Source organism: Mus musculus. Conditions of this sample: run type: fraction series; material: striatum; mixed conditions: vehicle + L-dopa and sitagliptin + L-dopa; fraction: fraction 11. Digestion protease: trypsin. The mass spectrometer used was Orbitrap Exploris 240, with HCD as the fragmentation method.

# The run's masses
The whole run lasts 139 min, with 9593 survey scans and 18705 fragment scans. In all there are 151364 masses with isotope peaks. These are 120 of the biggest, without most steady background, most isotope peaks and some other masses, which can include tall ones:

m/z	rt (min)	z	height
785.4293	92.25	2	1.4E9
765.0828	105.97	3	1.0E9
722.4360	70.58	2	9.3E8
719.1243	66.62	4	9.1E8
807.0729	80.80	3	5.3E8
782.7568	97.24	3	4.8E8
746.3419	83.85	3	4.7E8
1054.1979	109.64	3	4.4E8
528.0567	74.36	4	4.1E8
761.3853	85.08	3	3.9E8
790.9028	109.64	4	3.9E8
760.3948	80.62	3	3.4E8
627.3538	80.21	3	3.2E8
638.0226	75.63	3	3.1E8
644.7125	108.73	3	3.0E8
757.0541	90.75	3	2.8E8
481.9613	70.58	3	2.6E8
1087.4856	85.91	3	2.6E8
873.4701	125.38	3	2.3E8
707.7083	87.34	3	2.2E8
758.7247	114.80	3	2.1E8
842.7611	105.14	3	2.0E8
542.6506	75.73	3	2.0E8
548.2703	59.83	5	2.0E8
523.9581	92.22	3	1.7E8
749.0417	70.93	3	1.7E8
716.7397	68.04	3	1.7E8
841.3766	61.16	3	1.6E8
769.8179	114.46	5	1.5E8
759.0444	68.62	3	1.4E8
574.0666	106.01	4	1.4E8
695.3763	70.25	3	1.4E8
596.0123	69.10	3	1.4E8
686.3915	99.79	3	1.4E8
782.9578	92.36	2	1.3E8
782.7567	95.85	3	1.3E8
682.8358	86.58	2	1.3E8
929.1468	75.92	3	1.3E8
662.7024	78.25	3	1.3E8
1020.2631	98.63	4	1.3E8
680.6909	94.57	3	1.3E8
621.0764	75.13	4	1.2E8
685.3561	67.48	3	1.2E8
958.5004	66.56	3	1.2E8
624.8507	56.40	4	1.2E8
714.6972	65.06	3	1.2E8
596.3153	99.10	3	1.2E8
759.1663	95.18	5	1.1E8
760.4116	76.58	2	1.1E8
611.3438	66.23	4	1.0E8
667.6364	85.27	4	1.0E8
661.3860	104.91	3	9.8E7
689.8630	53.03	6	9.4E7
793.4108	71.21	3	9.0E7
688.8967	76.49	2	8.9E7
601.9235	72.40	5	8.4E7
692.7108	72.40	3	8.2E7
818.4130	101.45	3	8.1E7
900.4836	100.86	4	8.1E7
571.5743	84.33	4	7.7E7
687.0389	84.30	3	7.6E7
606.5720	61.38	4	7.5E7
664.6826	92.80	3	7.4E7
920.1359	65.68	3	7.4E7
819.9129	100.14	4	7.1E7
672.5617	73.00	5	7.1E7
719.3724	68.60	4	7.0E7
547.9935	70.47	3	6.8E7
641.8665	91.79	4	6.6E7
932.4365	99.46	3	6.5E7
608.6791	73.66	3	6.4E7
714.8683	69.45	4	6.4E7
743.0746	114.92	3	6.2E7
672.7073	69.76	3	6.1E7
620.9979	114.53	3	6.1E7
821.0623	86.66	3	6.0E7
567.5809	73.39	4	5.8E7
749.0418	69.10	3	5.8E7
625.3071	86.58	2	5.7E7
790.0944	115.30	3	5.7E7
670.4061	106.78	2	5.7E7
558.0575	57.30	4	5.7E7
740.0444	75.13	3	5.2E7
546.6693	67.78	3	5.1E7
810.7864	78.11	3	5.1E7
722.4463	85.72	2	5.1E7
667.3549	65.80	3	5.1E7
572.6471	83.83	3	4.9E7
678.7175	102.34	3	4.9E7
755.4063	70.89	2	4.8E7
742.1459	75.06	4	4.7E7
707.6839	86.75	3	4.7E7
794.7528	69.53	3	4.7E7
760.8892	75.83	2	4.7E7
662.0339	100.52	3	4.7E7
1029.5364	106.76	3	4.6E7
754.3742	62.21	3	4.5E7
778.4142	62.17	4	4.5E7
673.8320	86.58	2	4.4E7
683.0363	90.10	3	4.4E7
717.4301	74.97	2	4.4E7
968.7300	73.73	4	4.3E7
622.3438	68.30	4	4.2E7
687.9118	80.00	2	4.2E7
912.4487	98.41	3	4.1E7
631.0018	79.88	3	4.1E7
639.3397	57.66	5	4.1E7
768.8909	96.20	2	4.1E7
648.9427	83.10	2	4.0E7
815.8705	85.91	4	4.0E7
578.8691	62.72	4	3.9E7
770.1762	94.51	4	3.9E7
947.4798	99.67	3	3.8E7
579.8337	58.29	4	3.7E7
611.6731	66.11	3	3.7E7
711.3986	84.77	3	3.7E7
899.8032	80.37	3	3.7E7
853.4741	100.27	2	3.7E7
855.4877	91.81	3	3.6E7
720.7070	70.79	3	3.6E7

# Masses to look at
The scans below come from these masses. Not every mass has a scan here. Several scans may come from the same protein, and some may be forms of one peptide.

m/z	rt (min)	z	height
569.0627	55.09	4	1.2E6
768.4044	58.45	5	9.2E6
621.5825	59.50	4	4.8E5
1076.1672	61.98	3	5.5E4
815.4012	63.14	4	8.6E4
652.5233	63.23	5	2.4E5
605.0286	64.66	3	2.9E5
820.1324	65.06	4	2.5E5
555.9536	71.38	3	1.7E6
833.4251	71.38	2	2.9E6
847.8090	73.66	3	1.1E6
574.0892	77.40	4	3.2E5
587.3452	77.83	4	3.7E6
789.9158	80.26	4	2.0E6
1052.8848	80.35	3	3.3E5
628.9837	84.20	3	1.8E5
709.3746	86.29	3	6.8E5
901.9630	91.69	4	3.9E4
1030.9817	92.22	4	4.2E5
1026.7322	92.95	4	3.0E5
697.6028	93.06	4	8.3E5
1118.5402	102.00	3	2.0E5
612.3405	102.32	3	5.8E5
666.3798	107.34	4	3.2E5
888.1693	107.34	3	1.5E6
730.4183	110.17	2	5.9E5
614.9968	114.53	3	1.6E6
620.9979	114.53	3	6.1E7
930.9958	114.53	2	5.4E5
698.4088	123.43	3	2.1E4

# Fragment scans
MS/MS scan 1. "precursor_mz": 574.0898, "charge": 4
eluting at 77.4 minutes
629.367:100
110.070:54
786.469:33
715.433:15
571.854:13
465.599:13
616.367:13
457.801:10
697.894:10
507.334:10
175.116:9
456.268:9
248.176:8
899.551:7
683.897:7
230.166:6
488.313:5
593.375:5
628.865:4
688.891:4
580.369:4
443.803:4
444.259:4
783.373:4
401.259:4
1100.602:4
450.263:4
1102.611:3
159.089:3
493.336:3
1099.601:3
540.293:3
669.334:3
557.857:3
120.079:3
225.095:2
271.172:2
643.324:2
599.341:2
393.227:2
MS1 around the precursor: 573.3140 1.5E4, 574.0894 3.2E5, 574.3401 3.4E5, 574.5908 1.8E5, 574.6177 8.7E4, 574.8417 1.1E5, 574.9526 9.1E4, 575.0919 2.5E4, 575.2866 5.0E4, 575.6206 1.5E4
Ion assignments:
175.116,y(1)
488.313,y(4)
616.367,y(5)
715.433,y(6)
786.469,y(7)
899.551,y(8)
444.259,b(2)
401.259,b(3)²⁺
457.801,b(4)²⁺
507.334,b(5)²⁺
571.854,b(6)²⁺
629.367,b(7)²⁺
697.894,b(8)²⁺
465.599,b(8)³⁺
271.172,y(2)-NH3
599.341,y(5)-NH3
688.891,b(8)-H2O²⁺
110.070,immonium H
230.166,cleaved tag
Sequences that fit:
* [TMT6plex]-VDK[TMT6plex]LVEDHLAVQSLIR, 99%
Protein: 2-oxoglutarate dehydrogenase complex component E1 (Ogdh, Q60597)

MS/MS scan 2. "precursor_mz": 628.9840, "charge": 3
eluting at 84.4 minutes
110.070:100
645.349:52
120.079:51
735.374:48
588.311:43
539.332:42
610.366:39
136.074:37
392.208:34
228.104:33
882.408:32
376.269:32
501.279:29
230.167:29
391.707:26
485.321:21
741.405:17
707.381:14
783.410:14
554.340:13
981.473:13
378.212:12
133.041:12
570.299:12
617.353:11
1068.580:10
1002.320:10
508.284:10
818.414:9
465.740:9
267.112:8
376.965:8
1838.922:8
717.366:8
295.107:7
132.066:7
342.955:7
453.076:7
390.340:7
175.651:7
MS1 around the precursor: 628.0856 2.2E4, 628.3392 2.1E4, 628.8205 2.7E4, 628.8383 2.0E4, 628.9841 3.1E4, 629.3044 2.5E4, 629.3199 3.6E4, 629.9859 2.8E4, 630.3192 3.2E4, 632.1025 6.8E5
Ion assignments:
376.269,y(1)
539.332,y(2)
610.366,y(3)
741.405,y(4)
501.279,b(3)
588.311,b(4)
735.374,b(5)
882.408,b(6)
981.473,b(7)
570.299,b(4)-H2O
717.366,b(5)-H2O
818.414,b(6)-CH4SO
707.381,a(5)
267.112,internal FM[Oxidation]-CO
295.107,internal FM[Oxidation]
120.079,immonium F
136.074,immonium Y
230.167,cleaved tag
Sequences that fit:
* [TMT6plex]-GVN[Deamidated]SFM[Oxidation]VYMAYK[TMT6plex], 95%
Protein: Dihydropyrimidinase-related protein 3 (Dpysl3, Q62188)

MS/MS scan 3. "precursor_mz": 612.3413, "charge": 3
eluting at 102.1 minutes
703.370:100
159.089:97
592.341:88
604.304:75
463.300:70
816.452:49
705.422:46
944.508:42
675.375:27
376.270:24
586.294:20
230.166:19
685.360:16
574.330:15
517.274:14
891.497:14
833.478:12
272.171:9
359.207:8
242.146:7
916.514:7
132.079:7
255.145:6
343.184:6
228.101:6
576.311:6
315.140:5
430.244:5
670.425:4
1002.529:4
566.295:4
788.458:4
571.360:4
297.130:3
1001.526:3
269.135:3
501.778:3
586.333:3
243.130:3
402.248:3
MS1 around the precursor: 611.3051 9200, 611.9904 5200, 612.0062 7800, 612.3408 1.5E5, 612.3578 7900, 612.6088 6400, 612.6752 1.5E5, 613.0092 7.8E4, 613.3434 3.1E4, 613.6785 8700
Ion assignments:
376.270,y(1)
463.300,y(2)
592.341,y(3)
705.422,y(4)
891.497,y(5)
359.207,b(1)
430.244,b(2)
517.274,b(3)
604.304,b(4)
703.370,b(5)
816.452,b(6)
944.508,b(7)
574.330,y(3)-H2O
1002.529,y(6)-NH3
586.294,b(4)-H2O
685.360,b(5)-H2O
402.248,a(2)
576.311,a(4)
675.375,a(5)
788.458,a(6)
916.514,a(7)
242.146,internal LQ
243.130,internal LE
315.140,internal QW
159.089,immonium W
230.166,cleaved tag
Sequences that fit:
* [TMT6plex]-EASSVLQWLESK[TMT6plex], 99%
Protein: Microtubule-actin cross-linking factor 1, isoforms 1/2/3/4 (Macf1, Q9QXZ0)

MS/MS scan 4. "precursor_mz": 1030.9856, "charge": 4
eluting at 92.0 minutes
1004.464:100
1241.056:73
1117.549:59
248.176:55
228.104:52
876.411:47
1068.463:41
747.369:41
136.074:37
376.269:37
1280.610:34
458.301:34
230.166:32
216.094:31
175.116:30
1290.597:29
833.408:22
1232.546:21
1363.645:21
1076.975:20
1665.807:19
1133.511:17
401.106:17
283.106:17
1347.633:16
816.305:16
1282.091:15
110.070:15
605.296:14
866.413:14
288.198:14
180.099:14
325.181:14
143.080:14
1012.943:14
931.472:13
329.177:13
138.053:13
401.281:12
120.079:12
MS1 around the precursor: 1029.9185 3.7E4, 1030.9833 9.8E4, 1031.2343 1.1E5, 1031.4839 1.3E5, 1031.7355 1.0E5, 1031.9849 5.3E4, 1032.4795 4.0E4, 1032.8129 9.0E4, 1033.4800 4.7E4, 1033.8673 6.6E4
Ion assignments:
175.116,y(1)
288.198,y(2)
401.281,y(3)
458.301,y(4)
747.369,y(6)
876.411,y(7)
1004.464,y(8)
1117.549,y(9)
1280.610,y(10)
1665.807,b(14)
833.408,b(14)²⁺
931.472,b(16)²⁺
1241.056,b(21)²⁺
1290.597,b(22)²⁺
1363.645,y(11)-CH4SO
1232.546,b(21)-NH3²⁺
1282.091,b(22)-NH3²⁺
143.080,internal AA
325.181,internal QPV
110.070,immonium H
136.074,immonium Y
230.166,cleaved tag
Sequences that fit:
* [TMT6plex]-NTLQADAAHLESGQPVQC[Carbamidomethyl]ESDVIM[Oxidation]YIQEC[Carbamidomethyl]EGLIR isolated at M+1, 90%
Protein: Microtubule-actin cross-linking factor 1, isoforms 1/2/3/4 (Macf1, Q9QXZ0)

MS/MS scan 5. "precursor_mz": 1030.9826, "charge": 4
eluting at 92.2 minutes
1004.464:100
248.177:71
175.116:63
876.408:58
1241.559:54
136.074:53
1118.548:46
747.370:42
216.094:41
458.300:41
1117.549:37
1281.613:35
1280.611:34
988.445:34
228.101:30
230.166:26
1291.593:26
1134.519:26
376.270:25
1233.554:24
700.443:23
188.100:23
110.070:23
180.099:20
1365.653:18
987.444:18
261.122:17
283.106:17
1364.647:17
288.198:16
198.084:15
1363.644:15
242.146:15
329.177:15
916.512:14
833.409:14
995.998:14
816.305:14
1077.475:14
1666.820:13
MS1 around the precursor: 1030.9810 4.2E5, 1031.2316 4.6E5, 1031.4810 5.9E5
Ion assignments:
175.116,y(1)
288.198,y(2)
458.300,y(4)
747.370,y(6)
876.408,y(7)
1004.464,y(8)
1117.549,y(9)
1280.611,y(10)
833.409,b(14)²⁺
987.444,y(8)-NH3
1363.644,y(11)-CH4SO
242.146,internal LQ
261.122,internal IM[Oxidation]
110.070,immonium H
136.074,immonium Y
230.166,cleaved tag
988.445,y(8)-NH3 13C
1118.548,y(9) 13C
1281.613,y(10) 13C
1364.647,y(11)-CH4SO 13C
1365.653,y(11)-CH4SO 13C2
Sequences that fit:
* [TMT6plex]-NTLQADAAHLESGQPVQC[Carbamidomethyl]ESDVIM[Oxidation]YIQEC[Carbamidomethyl]EGLIR isolated at M+1, 65%
* [TMT6plex]-NTLQADAAHLESGQPVQ[Deamidated]C[Carbamidomethyl]ESDVIM[Oxidation]YIQEC[Carbamidomethyl]EGLIR, 10%
* [TMT6plex]-N[Deamidated]TLQADAAHLESGQPVQC[Carbamidomethyl]ESDVIM[Oxidation]YIQEC[Carbamidomethyl]EGLIR, 5%
* anything else, 20%
Protein: Microtubule-actin cross-linking factor 1, isoforms 1/2/3/4 (Macf1, Q9QXZ0)

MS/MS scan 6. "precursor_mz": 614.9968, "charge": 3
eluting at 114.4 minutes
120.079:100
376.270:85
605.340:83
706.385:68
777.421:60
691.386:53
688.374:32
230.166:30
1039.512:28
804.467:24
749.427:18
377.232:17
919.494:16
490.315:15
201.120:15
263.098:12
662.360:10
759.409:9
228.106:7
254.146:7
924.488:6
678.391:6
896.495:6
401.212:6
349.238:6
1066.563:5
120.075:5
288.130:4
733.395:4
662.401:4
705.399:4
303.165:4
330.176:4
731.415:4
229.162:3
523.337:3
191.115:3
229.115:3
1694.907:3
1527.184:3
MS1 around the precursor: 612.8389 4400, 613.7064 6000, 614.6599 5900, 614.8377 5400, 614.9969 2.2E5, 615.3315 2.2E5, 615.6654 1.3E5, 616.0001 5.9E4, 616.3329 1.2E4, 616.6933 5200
Ion assignments:
376.270,y(1)
523.337,y(2)
691.386,y(4)
804.467,y(5)
919.494,y(6)
1066.563,y(7)
377.232,b(1)
490.315,b(2)
605.340,b(3)
706.385,b(4)
777.421,b(5)
924.488,b(6)
1039.512,b(7)
688.374,b(4)-H2O
759.409,b(5)-H2O
349.238,a(1)
678.391,a(4)
749.427,a(5)
896.495,a(6)
201.120,internal LD-CO
229.115,internal LD
263.098,internal FD
120.079,immonium F
230.166,cleaved tag
Sequences that fit:
* [TMT6plex]-FLDTAFDLD[Dehydrated]AFK[TMT6plex], 90%
Protein: 2-oxoglutarate dehydrogenase complex component E1 (Ogdh, Q60597)

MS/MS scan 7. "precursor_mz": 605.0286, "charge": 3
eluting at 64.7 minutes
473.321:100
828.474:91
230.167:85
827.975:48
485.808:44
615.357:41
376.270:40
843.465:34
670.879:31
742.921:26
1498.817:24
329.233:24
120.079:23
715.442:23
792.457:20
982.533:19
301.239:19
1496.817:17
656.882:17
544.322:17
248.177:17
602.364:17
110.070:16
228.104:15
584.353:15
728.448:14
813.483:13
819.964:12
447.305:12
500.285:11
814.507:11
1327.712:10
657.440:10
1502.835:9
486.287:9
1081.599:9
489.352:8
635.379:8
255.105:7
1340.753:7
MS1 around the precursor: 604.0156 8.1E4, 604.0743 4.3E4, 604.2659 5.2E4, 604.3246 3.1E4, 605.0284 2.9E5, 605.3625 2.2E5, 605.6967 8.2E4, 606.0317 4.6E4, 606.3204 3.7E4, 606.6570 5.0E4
Ion assignments:
376.270,y(1)
473.321,y(2)
602.364,y(3)
715.442,y(4)
814.507,y(5)
485.808,y(6)²⁺
635.379,y(9)²⁺
742.921,y(11)²⁺
329.233,b(1)
544.322,b(3)
615.357,b(4)
843.465,b(6)
500.285,b(7)²⁺
1340.753,b(10)
670.879,b(10)²⁺
584.353,y(3)-H2O
982.533,b(7)-NH3
1081.599,b(8)-NH3
301.239,a(1)
230.167,cleaved tag
Sequences that fit:
* [TMT6plex]-VSQALDRVLEPK[TMT6plex], 99%
Protein: U3 small nucleolar RNA-associated protein 15 homolog (Utp15, Q8C7V3)

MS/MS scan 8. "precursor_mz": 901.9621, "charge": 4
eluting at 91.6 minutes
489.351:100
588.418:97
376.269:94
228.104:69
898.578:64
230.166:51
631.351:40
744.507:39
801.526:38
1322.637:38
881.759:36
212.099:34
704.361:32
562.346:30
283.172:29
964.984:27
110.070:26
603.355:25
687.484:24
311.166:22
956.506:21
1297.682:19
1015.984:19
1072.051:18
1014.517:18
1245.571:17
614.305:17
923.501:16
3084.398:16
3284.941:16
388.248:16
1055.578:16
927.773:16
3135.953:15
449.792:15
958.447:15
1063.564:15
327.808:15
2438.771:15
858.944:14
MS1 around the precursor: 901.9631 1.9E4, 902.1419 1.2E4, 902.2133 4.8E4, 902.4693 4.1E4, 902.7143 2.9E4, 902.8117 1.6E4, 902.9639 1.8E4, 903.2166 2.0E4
Ion assignments:
376.269,y(1)
489.351,y(2)
588.418,y(3)
687.484,y(4)
744.507,y(5)
801.526,y(6)
898.578,y(7)
449.792,y(7)²⁺
614.305,b(3)-CH4SO
388.248,a(1)
212.099,internal PGG
311.166,internal PGGV
230.166,cleaved tag
Sequences that fit:
* [TMT6plex]-WM[Oxidation]DWK[TMT6plex]DRWGQEVISGNEDPGGVVLK[TMT6plex], 90%
Protein: Epithelial discoidin domain-containing receptor 1 (Ddr1, Q03146)
Probable co-eluting peptide: [TMT6plex]-SSVGAPVEVTHNFQVDFVWK[TMT6plex] [z=3] - y(2) 562.346, b(5) 631.351, y(5) 923.501, b(8) 956.506, b(9) 1055.578

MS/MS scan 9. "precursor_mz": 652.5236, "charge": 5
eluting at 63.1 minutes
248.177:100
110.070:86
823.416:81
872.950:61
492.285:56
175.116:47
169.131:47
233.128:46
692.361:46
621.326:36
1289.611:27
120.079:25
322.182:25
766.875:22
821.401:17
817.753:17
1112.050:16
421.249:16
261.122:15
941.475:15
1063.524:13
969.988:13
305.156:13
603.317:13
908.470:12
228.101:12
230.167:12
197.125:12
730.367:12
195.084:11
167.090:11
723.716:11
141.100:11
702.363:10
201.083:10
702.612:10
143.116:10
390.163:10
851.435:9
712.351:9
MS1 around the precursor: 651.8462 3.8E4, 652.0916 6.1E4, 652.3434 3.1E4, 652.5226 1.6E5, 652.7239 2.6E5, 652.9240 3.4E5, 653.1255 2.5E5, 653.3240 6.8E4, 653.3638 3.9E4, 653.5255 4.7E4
Ion assignments:
175.116,y(1)
322.182,y(2)
421.249,y(3)
492.285,y(4)
621.326,y(5)
692.361,y(6)
821.401,y(7)
1063.524,y(9)
1289.611,y(11)
766.875,y(13)²⁺
823.416,y(14)²⁺
872.950,y(15)²⁺
941.475,y(16)²⁺
969.988,y(17)²⁺
305.156,y(2)-NH3
603.317,y(5)-H2O
167.090,internal GH-CO
195.084,internal GH
201.083,internal EA
390.163,internal LEM[Oxidation]
110.070,immonium H
120.079,immonium F
230.167,cleaved tag
Sequences that fit:
* [TMT6plex]-M[Oxidation]LEM[Oxidation]GITGPEGHVLSRPEELEAEAVFR, 90%
Protein: Dihydropyrimidinase-related protein 3 (Dpysl3, Q62188)

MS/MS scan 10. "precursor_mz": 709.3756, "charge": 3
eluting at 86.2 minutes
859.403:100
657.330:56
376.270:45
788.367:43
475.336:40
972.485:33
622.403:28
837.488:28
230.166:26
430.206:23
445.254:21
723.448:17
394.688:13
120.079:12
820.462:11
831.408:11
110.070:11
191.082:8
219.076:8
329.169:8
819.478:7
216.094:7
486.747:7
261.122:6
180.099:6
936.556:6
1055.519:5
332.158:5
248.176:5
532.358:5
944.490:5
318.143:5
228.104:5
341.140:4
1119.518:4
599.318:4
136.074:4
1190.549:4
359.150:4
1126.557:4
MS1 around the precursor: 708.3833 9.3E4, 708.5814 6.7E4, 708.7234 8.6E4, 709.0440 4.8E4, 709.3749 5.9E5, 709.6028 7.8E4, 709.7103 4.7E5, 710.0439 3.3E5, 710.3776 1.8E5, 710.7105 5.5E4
Ion assignments:
376.270,y(1)
475.336,y(2)
622.403,y(3)
723.448,y(4)
837.488,y(5)
936.556,y(6)
445.254,b(2)
657.330,b(4)
788.367,b(5)
859.403,b(6)
972.485,b(7)
1119.518,b(8)
1190.549,b(9)
819.478,y(5)-H2O
820.462,y(5)-NH3
1055.519,b(8)-CH4SO
1126.557,b(9)-CH4SO
831.408,a(6)
944.490,a(7)
191.082,internal M[Oxidation]A-CO
216.094,internal NT
219.076,internal M[Oxidation]A
261.122,internal IM[Oxidation]
318.143,internal M[Oxidation]AV
332.158,internal AIM[Oxidation]
341.140,internal QPD
120.079,immonium F
230.166,cleaved tag
Sequences that fit:
* [TMT6plex]-SQPDMAIM[Oxidation]AVNTFVK[TMT6plex], 99%
Protein: AP-1 complex subunit beta-1 (Ap1b1, O35643)

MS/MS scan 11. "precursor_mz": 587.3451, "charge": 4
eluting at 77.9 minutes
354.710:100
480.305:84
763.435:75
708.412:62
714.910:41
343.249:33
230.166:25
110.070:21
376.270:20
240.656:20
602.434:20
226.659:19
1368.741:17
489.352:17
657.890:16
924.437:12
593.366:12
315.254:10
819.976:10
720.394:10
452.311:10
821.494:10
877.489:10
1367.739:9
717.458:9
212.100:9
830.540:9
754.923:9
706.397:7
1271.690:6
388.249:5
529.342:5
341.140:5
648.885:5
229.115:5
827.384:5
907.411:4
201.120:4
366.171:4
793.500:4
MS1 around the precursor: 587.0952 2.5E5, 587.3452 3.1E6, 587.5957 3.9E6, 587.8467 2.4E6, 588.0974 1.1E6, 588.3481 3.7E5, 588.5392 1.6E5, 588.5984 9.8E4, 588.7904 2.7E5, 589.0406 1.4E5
Ion assignments:
376.270,y(1)
489.352,y(2)
602.434,y(3)
717.458,y(4)
830.540,y(5)
529.342,y(7)²⁺
593.366,y(8)²⁺
657.890,y(9)²⁺
714.910,y(10)²⁺
763.435,y(11)²⁺
819.976,y(12)²⁺
877.489,y(13)²⁺
343.249,b(1)
480.305,b(2)
240.656,b(2)²⁺
708.412,b(4)
354.710,b(4)²⁺
821.494,b(5)
648.885,y(9)-H2O²⁺
706.397,y(10)-NH3²⁺
754.923,y(11)-NH3²⁺
315.254,a(1)
452.311,a(2)
793.500,a(5)
201.120,internal ID-CO
212.100,internal PN
229.115,internal ID
341.140,internal PNE
366.171,internal HID
110.070,immonium H
230.166,cleaved tag
Sequences that fit:
* [TMT6plex]-IHIDLPNEQARLDILK[TMT6plex], 99%
Protein: 26S proteasome regulatory subunit 10B (Psmc6, P62334)

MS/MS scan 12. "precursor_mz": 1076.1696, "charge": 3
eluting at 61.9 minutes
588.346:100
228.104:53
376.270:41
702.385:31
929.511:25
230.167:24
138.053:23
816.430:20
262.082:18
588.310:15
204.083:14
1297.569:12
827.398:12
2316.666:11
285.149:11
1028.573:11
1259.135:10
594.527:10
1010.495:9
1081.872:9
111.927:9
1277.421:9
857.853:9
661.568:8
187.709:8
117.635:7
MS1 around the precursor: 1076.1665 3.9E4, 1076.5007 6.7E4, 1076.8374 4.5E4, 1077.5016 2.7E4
Ion assignments: -
Sequences that fit: no peptide assigned

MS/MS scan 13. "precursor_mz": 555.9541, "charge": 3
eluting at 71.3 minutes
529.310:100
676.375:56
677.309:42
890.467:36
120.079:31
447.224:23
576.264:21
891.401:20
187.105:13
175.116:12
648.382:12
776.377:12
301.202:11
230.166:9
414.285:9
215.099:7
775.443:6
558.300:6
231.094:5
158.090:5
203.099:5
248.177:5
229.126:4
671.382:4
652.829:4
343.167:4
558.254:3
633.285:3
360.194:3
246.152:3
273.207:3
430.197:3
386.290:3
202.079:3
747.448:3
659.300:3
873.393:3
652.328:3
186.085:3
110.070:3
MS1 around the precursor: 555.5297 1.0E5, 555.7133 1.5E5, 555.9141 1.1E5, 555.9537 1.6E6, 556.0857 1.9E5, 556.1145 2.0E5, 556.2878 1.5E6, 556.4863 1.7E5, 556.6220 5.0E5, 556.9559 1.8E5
Ion assignments:
175.116,y(1)
246.152,y(2)
360.194,y(3)
447.224,y(4)
576.264,y(5)
677.309,y(6)
776.377,y(7)
891.401,y(8)
301.202,b(1)
414.285,b(2)
529.310,b(3)
676.375,b(4)
775.443,b(5)
890.467,b(6)
158.090,y(1)-NH3
229.126,y(2)-NH3
343.167,y(3)-NH3
430.197,y(4)-NH3
558.254,y(5)-H2O
659.300,y(6)-H2O
873.393,y(8)-H2O
273.207,a(1)
386.290,a(2)
648.382,a(4)
747.448,a(5)
186.085,internal NA
187.105,internal VD-CO
202.079,internal SN
203.099,internal TE-CO
215.099,internal VD
231.094,internal TE
120.079,immonium F
230.166,cleaved tag
Sequences that fit:
* [TMT6plex]-AIDFVDVTESNAR, 99%
Protein: Glutamine amidotransferase-like class 1 domain-containing protein 1 (Gatd1, Q8BFQ8)

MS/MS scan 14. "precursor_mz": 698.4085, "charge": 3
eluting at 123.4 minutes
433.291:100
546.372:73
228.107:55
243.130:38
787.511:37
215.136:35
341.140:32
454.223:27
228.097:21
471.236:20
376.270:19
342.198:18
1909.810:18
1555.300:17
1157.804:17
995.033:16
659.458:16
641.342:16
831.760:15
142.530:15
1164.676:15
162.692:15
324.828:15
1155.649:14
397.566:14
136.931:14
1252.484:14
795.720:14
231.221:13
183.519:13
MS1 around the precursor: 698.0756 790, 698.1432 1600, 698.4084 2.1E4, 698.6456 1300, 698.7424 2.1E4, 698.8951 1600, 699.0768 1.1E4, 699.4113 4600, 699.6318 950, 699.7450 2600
Ion assignments:
376.270,y(1)
433.291,y(2)
546.372,y(3)
659.458,y(4)
787.511,y(6)
243.130,b(2)
342.198,b(3)
471.236,b(4)
215.136,a(2)
341.140,internal PEN
454.223,internal PENL
Sequences that fit:
* ELVEIAVPENLVGAILGK[TMT6plex], 90%
Protein: RNA-binding protein Nova-2 (Nova2, A0A1W2P872)

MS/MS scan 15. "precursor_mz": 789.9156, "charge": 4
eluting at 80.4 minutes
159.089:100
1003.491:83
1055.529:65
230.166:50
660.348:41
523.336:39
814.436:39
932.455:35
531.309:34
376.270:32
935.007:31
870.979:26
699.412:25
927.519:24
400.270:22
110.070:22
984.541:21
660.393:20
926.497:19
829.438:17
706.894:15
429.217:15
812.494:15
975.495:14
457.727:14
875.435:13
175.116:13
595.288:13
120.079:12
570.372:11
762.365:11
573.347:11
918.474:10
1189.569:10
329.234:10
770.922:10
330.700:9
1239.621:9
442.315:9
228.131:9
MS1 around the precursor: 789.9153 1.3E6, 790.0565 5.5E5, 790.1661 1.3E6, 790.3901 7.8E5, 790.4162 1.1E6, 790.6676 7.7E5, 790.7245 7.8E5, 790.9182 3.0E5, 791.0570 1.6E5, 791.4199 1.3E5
Ion assignments:
175.116,y(1)
829.438,y(7)
1055.529,y(9)
706.894,y(10)²⁺
770.922,y(11)²⁺
814.436,y(12)²⁺
870.979,y(13)²⁺
935.007,y(14)²⁺
984.541,y(15)²⁺
400.270,b(2)
531.309,b(3)
660.348,b(4)
875.435,b(6)
932.455,b(7)
1003.491,b(8)
1189.569,b(9)
926.497,y(14)-NH3²⁺
975.495,a(8)
228.131,internal VQ
573.347,internal SQK[TMT6plex]
159.089,immonium W
230.166,cleaved tag
Sequences that fit:
* [TMT6plex]-AVMEQSGAWVQLSQK[TMT6plex]PEGINLQER, 99%
Protein: RNA-binding protein Nova-2 (Nova2, A0A1W2P872)

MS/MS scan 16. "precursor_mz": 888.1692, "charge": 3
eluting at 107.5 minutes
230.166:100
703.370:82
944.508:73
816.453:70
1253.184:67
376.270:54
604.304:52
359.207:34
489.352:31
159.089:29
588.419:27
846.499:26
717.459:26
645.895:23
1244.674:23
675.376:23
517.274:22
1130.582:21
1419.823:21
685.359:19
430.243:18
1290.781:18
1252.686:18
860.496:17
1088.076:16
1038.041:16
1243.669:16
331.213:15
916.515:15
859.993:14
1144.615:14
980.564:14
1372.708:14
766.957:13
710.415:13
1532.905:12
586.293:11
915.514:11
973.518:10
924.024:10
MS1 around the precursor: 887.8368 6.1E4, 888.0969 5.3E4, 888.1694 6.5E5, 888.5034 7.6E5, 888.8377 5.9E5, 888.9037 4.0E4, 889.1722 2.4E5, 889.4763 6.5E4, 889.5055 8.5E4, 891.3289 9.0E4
Relative to scan 3, this peptide measures about 827.48 Da heavier. Shared peaks include scan 3's b(1), b(2), b(3), b(4), b(5), b(6), b(7) and y(1). Moved by the same mass: scan 3's y(2) to 1290.781 (y(7) here), y(3) to 1419.823 (y(8) here), y(4) to 1532.905 (y(9) here).
Ion assignments:
376.270,y(1)
489.352,y(2)
588.419,y(3)
717.459,y(4)
846.499,y(5)
1290.781,y(7)
645.895,y(7)²⁺
1419.823,y(8)
710.415,y(8)²⁺
1532.905,y(9)
766.957,y(9)²⁺
859.993,y(10)²⁺
924.024,y(11)²⁺
980.564,y(12)²⁺
359.207,b(1)
430.243,b(2)
517.274,b(3)
604.304,b(4)
703.370,b(5)
816.453,b(6)
944.508,b(7)
1130.582,b(8)
1243.669,b(9)
1372.708,b(10)
973.518,b(13)²⁺
1038.041,b(14)²⁺
915.514,y(11)-NH3²⁺
586.293,b(4)-H2O
685.359,b(5)-H2O
331.213,a(1)
675.376,a(5)
916.515,a(7)
159.089,immonium W
230.166,cleaved tag
860.496,y(10)²⁺ 13C
1244.674,b(9) 13C
Sequences that fit:
* [TMT6plex]-EASSVLQWLESK[TMT6plex]EEVLK[TMT6plex], 99%
Protein: Microtubule-actin cross-linking factor 1, isoforms 1/2/3/4 (Macf1, Q9QXZ0)

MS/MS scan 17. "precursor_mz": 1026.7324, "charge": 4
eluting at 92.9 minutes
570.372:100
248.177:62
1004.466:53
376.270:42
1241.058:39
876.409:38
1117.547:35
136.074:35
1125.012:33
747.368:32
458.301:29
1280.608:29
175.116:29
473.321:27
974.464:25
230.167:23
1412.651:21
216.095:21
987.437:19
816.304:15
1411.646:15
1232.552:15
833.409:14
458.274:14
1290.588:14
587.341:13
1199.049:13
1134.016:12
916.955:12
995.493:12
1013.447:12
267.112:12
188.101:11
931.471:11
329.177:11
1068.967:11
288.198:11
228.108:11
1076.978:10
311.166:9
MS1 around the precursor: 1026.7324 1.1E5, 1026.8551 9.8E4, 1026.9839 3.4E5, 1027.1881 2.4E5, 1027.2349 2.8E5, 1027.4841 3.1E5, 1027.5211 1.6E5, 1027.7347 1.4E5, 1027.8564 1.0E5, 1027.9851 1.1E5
Ion assignments:
175.116,y(1)
288.198,y(2)
458.301,y(4)
587.341,y(5)
747.368,y(6)
876.409,y(7)
1004.466,y(8)
1117.547,y(9)
1280.608,y(10)
1411.646,y(11)
833.409,b(14)²⁺
931.471,b(16)²⁺
995.493,b(17)²⁺
1241.058,b(21)²⁺
1290.588,b(22)²⁺
1412.651,b(24)²⁺
987.437,y(8)-NH3
1232.552,b(21)-NH3²⁺
136.074,immonium Y
230.167,cleaved tag
Sequences that fit:
* [TMT6plex]-NTLQADAAHLESGQPVQC[Carbamidomethyl]ESDVIMYIQEC[Carbamidomethyl]EGLIR, 90%
Protein: Microtubule-actin cross-linking factor 1, isoforms 1/2/3/4 (Macf1, Q9QXZ0)

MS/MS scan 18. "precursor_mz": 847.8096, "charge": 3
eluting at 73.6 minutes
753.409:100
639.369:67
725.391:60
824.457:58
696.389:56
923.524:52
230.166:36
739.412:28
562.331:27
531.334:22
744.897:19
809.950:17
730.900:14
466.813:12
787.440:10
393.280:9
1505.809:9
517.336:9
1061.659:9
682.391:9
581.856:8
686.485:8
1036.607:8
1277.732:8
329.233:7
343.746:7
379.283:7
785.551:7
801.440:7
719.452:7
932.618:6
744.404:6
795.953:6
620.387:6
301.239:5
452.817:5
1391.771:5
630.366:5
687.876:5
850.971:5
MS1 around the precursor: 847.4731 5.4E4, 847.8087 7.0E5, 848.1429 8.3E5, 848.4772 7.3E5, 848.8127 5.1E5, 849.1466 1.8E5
Ion assignments:
562.331,y(3)
725.391,y(4)
824.457,y(5)
923.524,y(6)
1036.607,y(7)
329.233,b(1)
686.485,b(2)
343.746,b(2)²⁺
785.551,b(3)
393.280,b(3)²⁺
932.618,b(4)
466.813,b(4)²⁺
1061.659,b(5)
531.334,b(5)²⁺
581.856,b(6)²⁺
1277.732,b(7)
639.369,b(7)²⁺
1391.771,b(8)
696.389,b(8)²⁺
1505.809,b(9)
753.409,b(9)²⁺
809.950,b(10)²⁺
630.366,b(7)-H2O²⁺
687.876,b(8)-NH3²⁺
744.404,b(9)-H2O²⁺
744.897,b(9)-NH3²⁺
801.440,b(10)-NH3²⁺
850.971,b(11)-NH3²⁺
301.239,a(1)
620.387,internal VYK[TMT6plex]
719.452,internal VVYK[TMT6plex]
230.166,cleaved tag
Sequences that fit:
* [TMT6plex]-VK[TMT6plex]VFETDNNIVVYK[TMT6plex]GE, 99%
Protein: 6-pyruvoyl tetrahydrobiopterin synthase (Pts, Q9R1Z7)

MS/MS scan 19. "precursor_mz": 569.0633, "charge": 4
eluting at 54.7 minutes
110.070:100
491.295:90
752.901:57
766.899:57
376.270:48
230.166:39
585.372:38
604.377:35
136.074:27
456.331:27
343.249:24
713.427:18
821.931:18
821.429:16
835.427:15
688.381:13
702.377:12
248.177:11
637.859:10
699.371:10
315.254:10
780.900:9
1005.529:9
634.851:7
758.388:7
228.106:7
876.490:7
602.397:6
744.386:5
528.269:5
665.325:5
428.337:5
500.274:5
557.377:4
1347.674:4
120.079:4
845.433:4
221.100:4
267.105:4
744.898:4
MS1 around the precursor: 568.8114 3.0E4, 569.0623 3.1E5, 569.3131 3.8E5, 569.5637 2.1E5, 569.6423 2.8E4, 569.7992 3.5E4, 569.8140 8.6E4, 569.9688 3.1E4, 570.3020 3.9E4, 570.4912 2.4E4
Ion assignments:
376.270,y(1)
491.295,y(2)
604.377,y(3)
634.851,y(8)²⁺
699.371,y(9)²⁺
780.900,y(10)²⁺
343.249,b(1)
456.331,b(2)
585.372,b(3)
713.427,b(4)
876.490,b(5)
1005.529,b(6)
637.859,b(8)²⁺
702.377,b(9)²⁺
766.899,b(10)²⁺
835.427,b(11)²⁺
758.388,b(10)-NH3²⁺
315.254,a(1)
428.337,a(2)
557.377,a(3)
267.105,internal EH
528.269,internal ELRE
110.070,immonium H
136.074,immonium Y
230.166,cleaved tag
Sequences that fit:
* [TMT6plex]-LIEQYELREEHIDK[TMT6plex], 99%
Protein: Alpha-taxilin (Txlna, Q6PAM1)

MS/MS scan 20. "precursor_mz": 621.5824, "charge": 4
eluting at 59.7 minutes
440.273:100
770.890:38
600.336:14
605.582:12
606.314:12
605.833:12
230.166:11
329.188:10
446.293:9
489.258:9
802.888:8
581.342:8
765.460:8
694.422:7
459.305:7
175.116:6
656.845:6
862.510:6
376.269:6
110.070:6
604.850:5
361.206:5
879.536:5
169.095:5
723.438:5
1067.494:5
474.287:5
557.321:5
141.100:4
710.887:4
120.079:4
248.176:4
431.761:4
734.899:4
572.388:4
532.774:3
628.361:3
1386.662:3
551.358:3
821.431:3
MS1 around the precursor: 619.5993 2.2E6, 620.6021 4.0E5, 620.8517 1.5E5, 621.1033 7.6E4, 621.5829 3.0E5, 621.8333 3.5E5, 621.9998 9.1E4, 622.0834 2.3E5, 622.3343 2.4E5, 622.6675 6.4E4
Ion assignments:
175.116,y(1)
329.188,y(3)
879.536,y(8)
440.273,y(8)²⁺
604.850,y(11)²⁺
710.887,y(13)²⁺
361.206,b(1)
474.287,b(2)
802.888,b(12)²⁺
581.342,y(5)-NH3
694.422,y(6)-NH3
765.460,y(7)-NH3
862.510,y(8)-NH3
431.761,y(8)-NH3²⁺
557.321,b(3)-CH4SO
628.361,b(4)-CH4SO
446.293,a(2)
605.582,precursor-CH4SO⁴⁺
141.100,internal PA-CO
169.095,internal PA
551.358,internal PALLR
230.166,cleaved tag
605.833,precursor-CH4SO⁴⁺ 13C
Sequences that fit:
* [TMT6plex]-MIM[Oxidation]ATNRPDTLDPALLRPGR, 90%
Protein: 26S proteasome regulatory subunit 10B (Psmc6, P62334)

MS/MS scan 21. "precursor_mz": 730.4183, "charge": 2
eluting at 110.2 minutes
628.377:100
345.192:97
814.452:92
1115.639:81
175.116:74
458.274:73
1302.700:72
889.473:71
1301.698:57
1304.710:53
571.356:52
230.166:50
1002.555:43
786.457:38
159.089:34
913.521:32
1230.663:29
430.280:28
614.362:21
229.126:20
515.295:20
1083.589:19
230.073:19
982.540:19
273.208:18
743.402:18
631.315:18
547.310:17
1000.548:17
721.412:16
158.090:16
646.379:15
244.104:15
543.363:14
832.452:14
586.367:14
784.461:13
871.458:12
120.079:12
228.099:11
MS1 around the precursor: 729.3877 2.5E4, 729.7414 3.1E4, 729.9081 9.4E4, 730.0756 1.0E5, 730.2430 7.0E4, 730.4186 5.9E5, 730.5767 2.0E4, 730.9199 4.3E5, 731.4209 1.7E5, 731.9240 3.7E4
Ion assignments:
175.116,y(1)
547.310,y(5)
646.379,y(6)
832.452,y(7)
889.473,y(8)
1002.555,y(9)
1115.639,y(10)
345.192,b(1)
458.274,b(2)
571.356,b(3)
628.377,b(4)
814.452,b(5)
913.521,b(6)
1000.548,b(7)
158.090,y(1)-NH3
229.126,y(2)-NH3
871.458,y(8)-H2O
982.540,b(7)-H2O
1083.589,b(8)-H2O
430.280,a(2)
543.363,a(3)
786.457,a(5)
721.412,precursor-H2O²⁺
244.104,internal GW
159.089,immonium W
230.166,cleaved tag
Sequences that fit:
* [TMT6plex]-DLLGWVSTLAR, 99%
Protein: Microtubule-actin cross-linking factor 1, isoforms 1/2/3/4 (Macf1, Q9QXZ0)

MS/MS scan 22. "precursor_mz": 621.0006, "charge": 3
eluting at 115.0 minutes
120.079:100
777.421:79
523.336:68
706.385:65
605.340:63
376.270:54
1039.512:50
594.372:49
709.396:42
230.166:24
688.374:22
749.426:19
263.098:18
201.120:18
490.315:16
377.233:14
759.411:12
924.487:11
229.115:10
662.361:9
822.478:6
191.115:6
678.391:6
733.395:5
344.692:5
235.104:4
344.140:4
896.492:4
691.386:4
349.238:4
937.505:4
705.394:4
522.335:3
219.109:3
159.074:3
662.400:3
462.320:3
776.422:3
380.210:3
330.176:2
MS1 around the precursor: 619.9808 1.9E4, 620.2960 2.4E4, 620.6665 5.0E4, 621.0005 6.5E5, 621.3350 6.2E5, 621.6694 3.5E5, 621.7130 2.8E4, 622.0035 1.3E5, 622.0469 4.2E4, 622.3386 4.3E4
Against scan 6, this peptide measures about 18.01 Da heavier. The peaks in common include that scan's b(2), b(3), b(4), b(5), b(6), b(7), y(1) and y(2). Moved by the same mass: that scan's y(4) to 709.396, y(5) to 822.478, y(6) to 937.505.
Ion assignments:
376.270,y(1)
523.336,y(2)
594.372,y(3)
709.396,y(4)
822.478,y(5)
937.505,y(6)
377.233,b(1)
490.315,b(2)
605.340,b(3)
706.385,b(4)
777.421,b(5)
924.487,b(6)
1039.512,b(7)
691.386,y(4)-H2O
688.374,b(4)-H2O
759.411,b(5)-H2O
349.238,a(1)
462.320,a(2)
678.391,a(4)
749.426,a(5)
896.492,a(6)
191.115,internal AF-CO
201.120,internal LD-CO
219.109,internal AF
229.115,internal LD
235.104,internal FD-CO
263.098,internal FD
344.140,internal DLD
120.079,immonium F
230.166,cleaved tag
Sequences that fit:
* [TMT6plex]-FLDTAFDLDAFK[TMT6plex], 99%
Protein: 2-oxoglutarate dehydrogenase complex component E1 (Ogdh, Q60597)

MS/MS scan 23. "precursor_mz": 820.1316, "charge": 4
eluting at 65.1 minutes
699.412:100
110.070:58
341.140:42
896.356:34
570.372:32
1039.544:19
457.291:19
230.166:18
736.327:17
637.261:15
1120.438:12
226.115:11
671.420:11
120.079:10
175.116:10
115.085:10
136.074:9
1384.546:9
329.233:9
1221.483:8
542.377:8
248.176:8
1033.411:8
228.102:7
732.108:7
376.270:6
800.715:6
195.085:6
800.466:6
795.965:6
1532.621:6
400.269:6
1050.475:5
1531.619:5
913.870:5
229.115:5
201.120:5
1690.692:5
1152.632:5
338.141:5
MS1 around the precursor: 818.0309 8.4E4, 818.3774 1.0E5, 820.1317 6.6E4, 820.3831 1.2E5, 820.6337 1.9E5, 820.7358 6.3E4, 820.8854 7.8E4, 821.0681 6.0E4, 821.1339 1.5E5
Ion assignments:
175.116,y(1)
637.261,y(5)
736.327,y(6)
896.356,y(7)
1033.411,y(8)
1120.438,y(9)
1221.483,y(10)
1384.546,y(11)
1531.619,y(12)
913.870,y(15)²⁺
329.233,b(1)
400.269,b(2)
457.291,b(3)
570.372,b(4)
699.412,b(5)
1039.544,b(8)
1152.632,b(9)
542.377,a(4)
671.420,a(5)
195.085,internal HG
201.120,internal DL-CO
226.115,internal PQ
229.115,internal DL
338.141,internal EAH
341.140,internal PQD
110.070,immonium H
120.079,immonium F
136.074,immonium Y
230.166,cleaved tag
1532.621,y(12) 13C
Sequences that fit:
* [TMT6plex]-VAGLEPQDLVEAHGTFYTSHC[Carbamidomethyl]VNTSC[Carbamidomethyl]R, 99%
Protein: NAD-dependent protein deacetylase sirtuin-2 (Sirt2, Q8VDQ8)

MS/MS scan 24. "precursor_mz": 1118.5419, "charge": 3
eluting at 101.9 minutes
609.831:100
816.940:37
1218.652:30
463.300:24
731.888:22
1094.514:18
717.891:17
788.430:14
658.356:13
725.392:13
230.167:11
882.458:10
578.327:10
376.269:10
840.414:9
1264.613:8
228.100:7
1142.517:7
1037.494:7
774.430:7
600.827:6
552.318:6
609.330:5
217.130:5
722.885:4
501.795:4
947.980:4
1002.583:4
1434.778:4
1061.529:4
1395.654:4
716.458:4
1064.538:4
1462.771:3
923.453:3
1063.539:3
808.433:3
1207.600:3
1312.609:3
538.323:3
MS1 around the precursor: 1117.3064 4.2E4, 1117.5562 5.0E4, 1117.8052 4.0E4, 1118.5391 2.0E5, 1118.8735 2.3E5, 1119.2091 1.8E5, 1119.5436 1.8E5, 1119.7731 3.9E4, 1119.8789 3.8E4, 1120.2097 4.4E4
Ion assignments:
376.269,y(1)
463.300,y(2)
578.327,y(3)
725.392,y(4)
840.414,y(5)
1142.517,y(9)
1312.609,y(11)
716.458,b(2)
1002.583,b(5)
501.795,b(5)²⁺
552.318,b(6)²⁺
1218.652,b(7)
609.831,b(7)²⁺
658.356,b(8)²⁺
1462.771,b(9)
731.888,b(9)²⁺
788.430,b(10)²⁺
816.940,b(11)²⁺
882.458,b(12)²⁺
947.980,b(13)²⁺
1395.654,y(12)-CH4SO
600.827,b(7)-H2O²⁺
722.885,b(9)-H2O²⁺
808.433,b(11)-NH3²⁺
1434.778,a(9)
230.167,cleaved tag
Sequences that fit:
* [TMT6plex]-EK[TMT6plex]TGQTDPFLGMMM[Oxidation]GLGGGMDFDSK[TMT6plex], 90%
* [TMT6plex]-EK[TMT6plex]TGQTDPFLGMM[Oxidation]MGLGGGMDFDSK[TMT6plex], 5%
Protein: NAD-dependent protein deacetylase sirtuin-2 (Sirt2, Q8VDQ8)

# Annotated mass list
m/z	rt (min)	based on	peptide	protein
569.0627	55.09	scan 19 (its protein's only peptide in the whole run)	[TMT6plex]-LIEQYELREEHIDK[TMT6plex]	Txlna (rests on one peptide)
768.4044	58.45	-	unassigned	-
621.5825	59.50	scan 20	[TMT6plex]-MIM[Oxidation]ATNRPDTLDPALLRPGR	Psmc6
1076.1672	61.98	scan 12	unassigned	-
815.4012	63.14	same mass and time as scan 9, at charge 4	[TMT6plex]-M[Oxidation]LEM[Oxidation]GITGPEGHVLSRPEELEAEAVFR	Dpysl3
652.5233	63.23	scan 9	[TMT6plex]-M[Oxidation]LEM[Oxidation]GITGPEGHVLSRPEELEAEAVFR	Dpysl3
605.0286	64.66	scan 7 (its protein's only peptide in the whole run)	[TMT6plex]-VSQALDRVLEPK[TMT6plex]	Utp15 (rests on one peptide)
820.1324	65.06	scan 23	[TMT6plex]-VAGLEPQDLVEAHGTFYTSHC[Carbamidomethyl]VNTSC[Carbamidomethyl]R	Sirt2
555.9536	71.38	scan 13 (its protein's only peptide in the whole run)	[TMT6plex]-AIDFVDVTESNAR	Gatd1 (rests on one peptide)
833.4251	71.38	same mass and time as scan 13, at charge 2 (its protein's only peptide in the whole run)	[TMT6plex]-AIDFVDVTESNAR	Gatd1 (rests on one peptide)
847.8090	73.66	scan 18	[TMT6plex]-VK[TMT6plex]VFETDNNIVVYK[TMT6plex]GE	Pts
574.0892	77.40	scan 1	[TMT6plex]-VDK[TMT6plex]LVEDHLAVQSLIR	Ogdh
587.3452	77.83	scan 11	[TMT6plex]-IHIDLPNEQARLDILK[TMT6plex]	Psmc6
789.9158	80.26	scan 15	[TMT6plex]-AVMEQSGAWVQLSQK[TMT6plex]PEGINLQER	Nova2
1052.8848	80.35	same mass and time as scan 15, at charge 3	[TMT6plex]-AVMEQSGAWVQLSQK[TMT6plex]PEGINLQER	Nova2
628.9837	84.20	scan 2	[TMT6plex]-GVN[Deamidated]SFM[Oxidation]VYMAYK[TMT6plex]	Dpysl3
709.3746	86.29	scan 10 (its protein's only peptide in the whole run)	[TMT6plex]-SQPDMAIM[Oxidation]AVNTFVK[TMT6plex]	Ap1b1 (rests on one peptide)
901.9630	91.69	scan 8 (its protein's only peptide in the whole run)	[TMT6plex]-WM[Oxidation]DWK[TMT6plex]DRWGQEVISGNEDPGGVVLK[TMT6plex]	Ddr1 (rests on one peptide)
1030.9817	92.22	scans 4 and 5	[TMT6plex]-NTLQADAAHLESGQPVQC[Carbamidomethyl]ESDVIM[Oxidation]YIQEC[Carbamidomethyl]EGLIR isolated at M+1	Macf1
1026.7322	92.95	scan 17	[TMT6plex]-NTLQADAAHLESGQPVQC[Carbamidomethyl]ESDVIMYIQEC[Carbamidomethyl]EGLIR	Macf1
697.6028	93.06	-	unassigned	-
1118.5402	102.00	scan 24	[TMT6plex]-EK[TMT6plex]TGQTDPFLGMMM[Oxidation]GLGGGMDFDSK[TMT6plex] (site uncertain)	Sirt2
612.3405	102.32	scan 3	[TMT6plex]-EASSVLQWLESK[TMT6plex]	Macf1
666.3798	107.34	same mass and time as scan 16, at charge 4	[TMT6plex]-EASSVLQWLESK[TMT6plex]EEVLK[TMT6plex]	Macf1
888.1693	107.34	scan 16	[TMT6plex]-EASSVLQWLESK[TMT6plex]EEVLK[TMT6plex]	Macf1
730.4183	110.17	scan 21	[TMT6plex]-DLLGWVSTLAR	Macf1
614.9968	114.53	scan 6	[TMT6plex]-FLDTAFDLD[Dehydrated]AFK[TMT6plex]	Ogdh
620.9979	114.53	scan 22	[TMT6plex]-FLDTAFDLDAFK[TMT6plex]	Ogdh
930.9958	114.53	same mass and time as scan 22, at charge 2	[TMT6plex]-FLDTAFDLDAFK[TMT6plex]	Ogdh
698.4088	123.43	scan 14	ELVEIAVPENLVGAILGK[TMT6plex]	Nova2

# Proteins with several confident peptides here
- Scans 1, 6 and 22: 2 peptides of 2-oxoglutarate dehydrogenase complex component E1 (Ogdh, Q60597). These scans cover residues 120-135 and 1009-1020 of its 1023 residues.
- Scans 2 and 9: 2 peptides of Dihydropyrimidinase-related protein 3 (Dpysl3, Q62188). These scans cover residues 160-171 and 212-238 of its 570 residues.
- Scans 3, 4, 5, 16, 17 and 21: 4 peptides of Microtubule-actin cross-linking factor 1, isoforms 1/2/3/4 (Macf1, Q9QXZ0). These scans cover residues 452-485, 1433-1443 and 4435-4451 of its 7354 residues.
- Scans 11 and 20: 2 peptides of 26S proteasome regulatory subunit 10B (Psmc6, P62334). These scans cover residues 275-294 and 299-314 of its 389 residues.
- Scans 14 and 15: 2 peptides of RNA-binding protein Nova-2 (Nova2, A0A1W2P872). These scans cover residues 155-178 and 407-424 of its 492 residues.
- Scans 23 and 24: 2 peptides of NAD-dependent protein deacetylase sirtuin-2 (Sirt2, Q8VDQ8). These scans cover residues 175-201 and 288-312 of its 389 residues.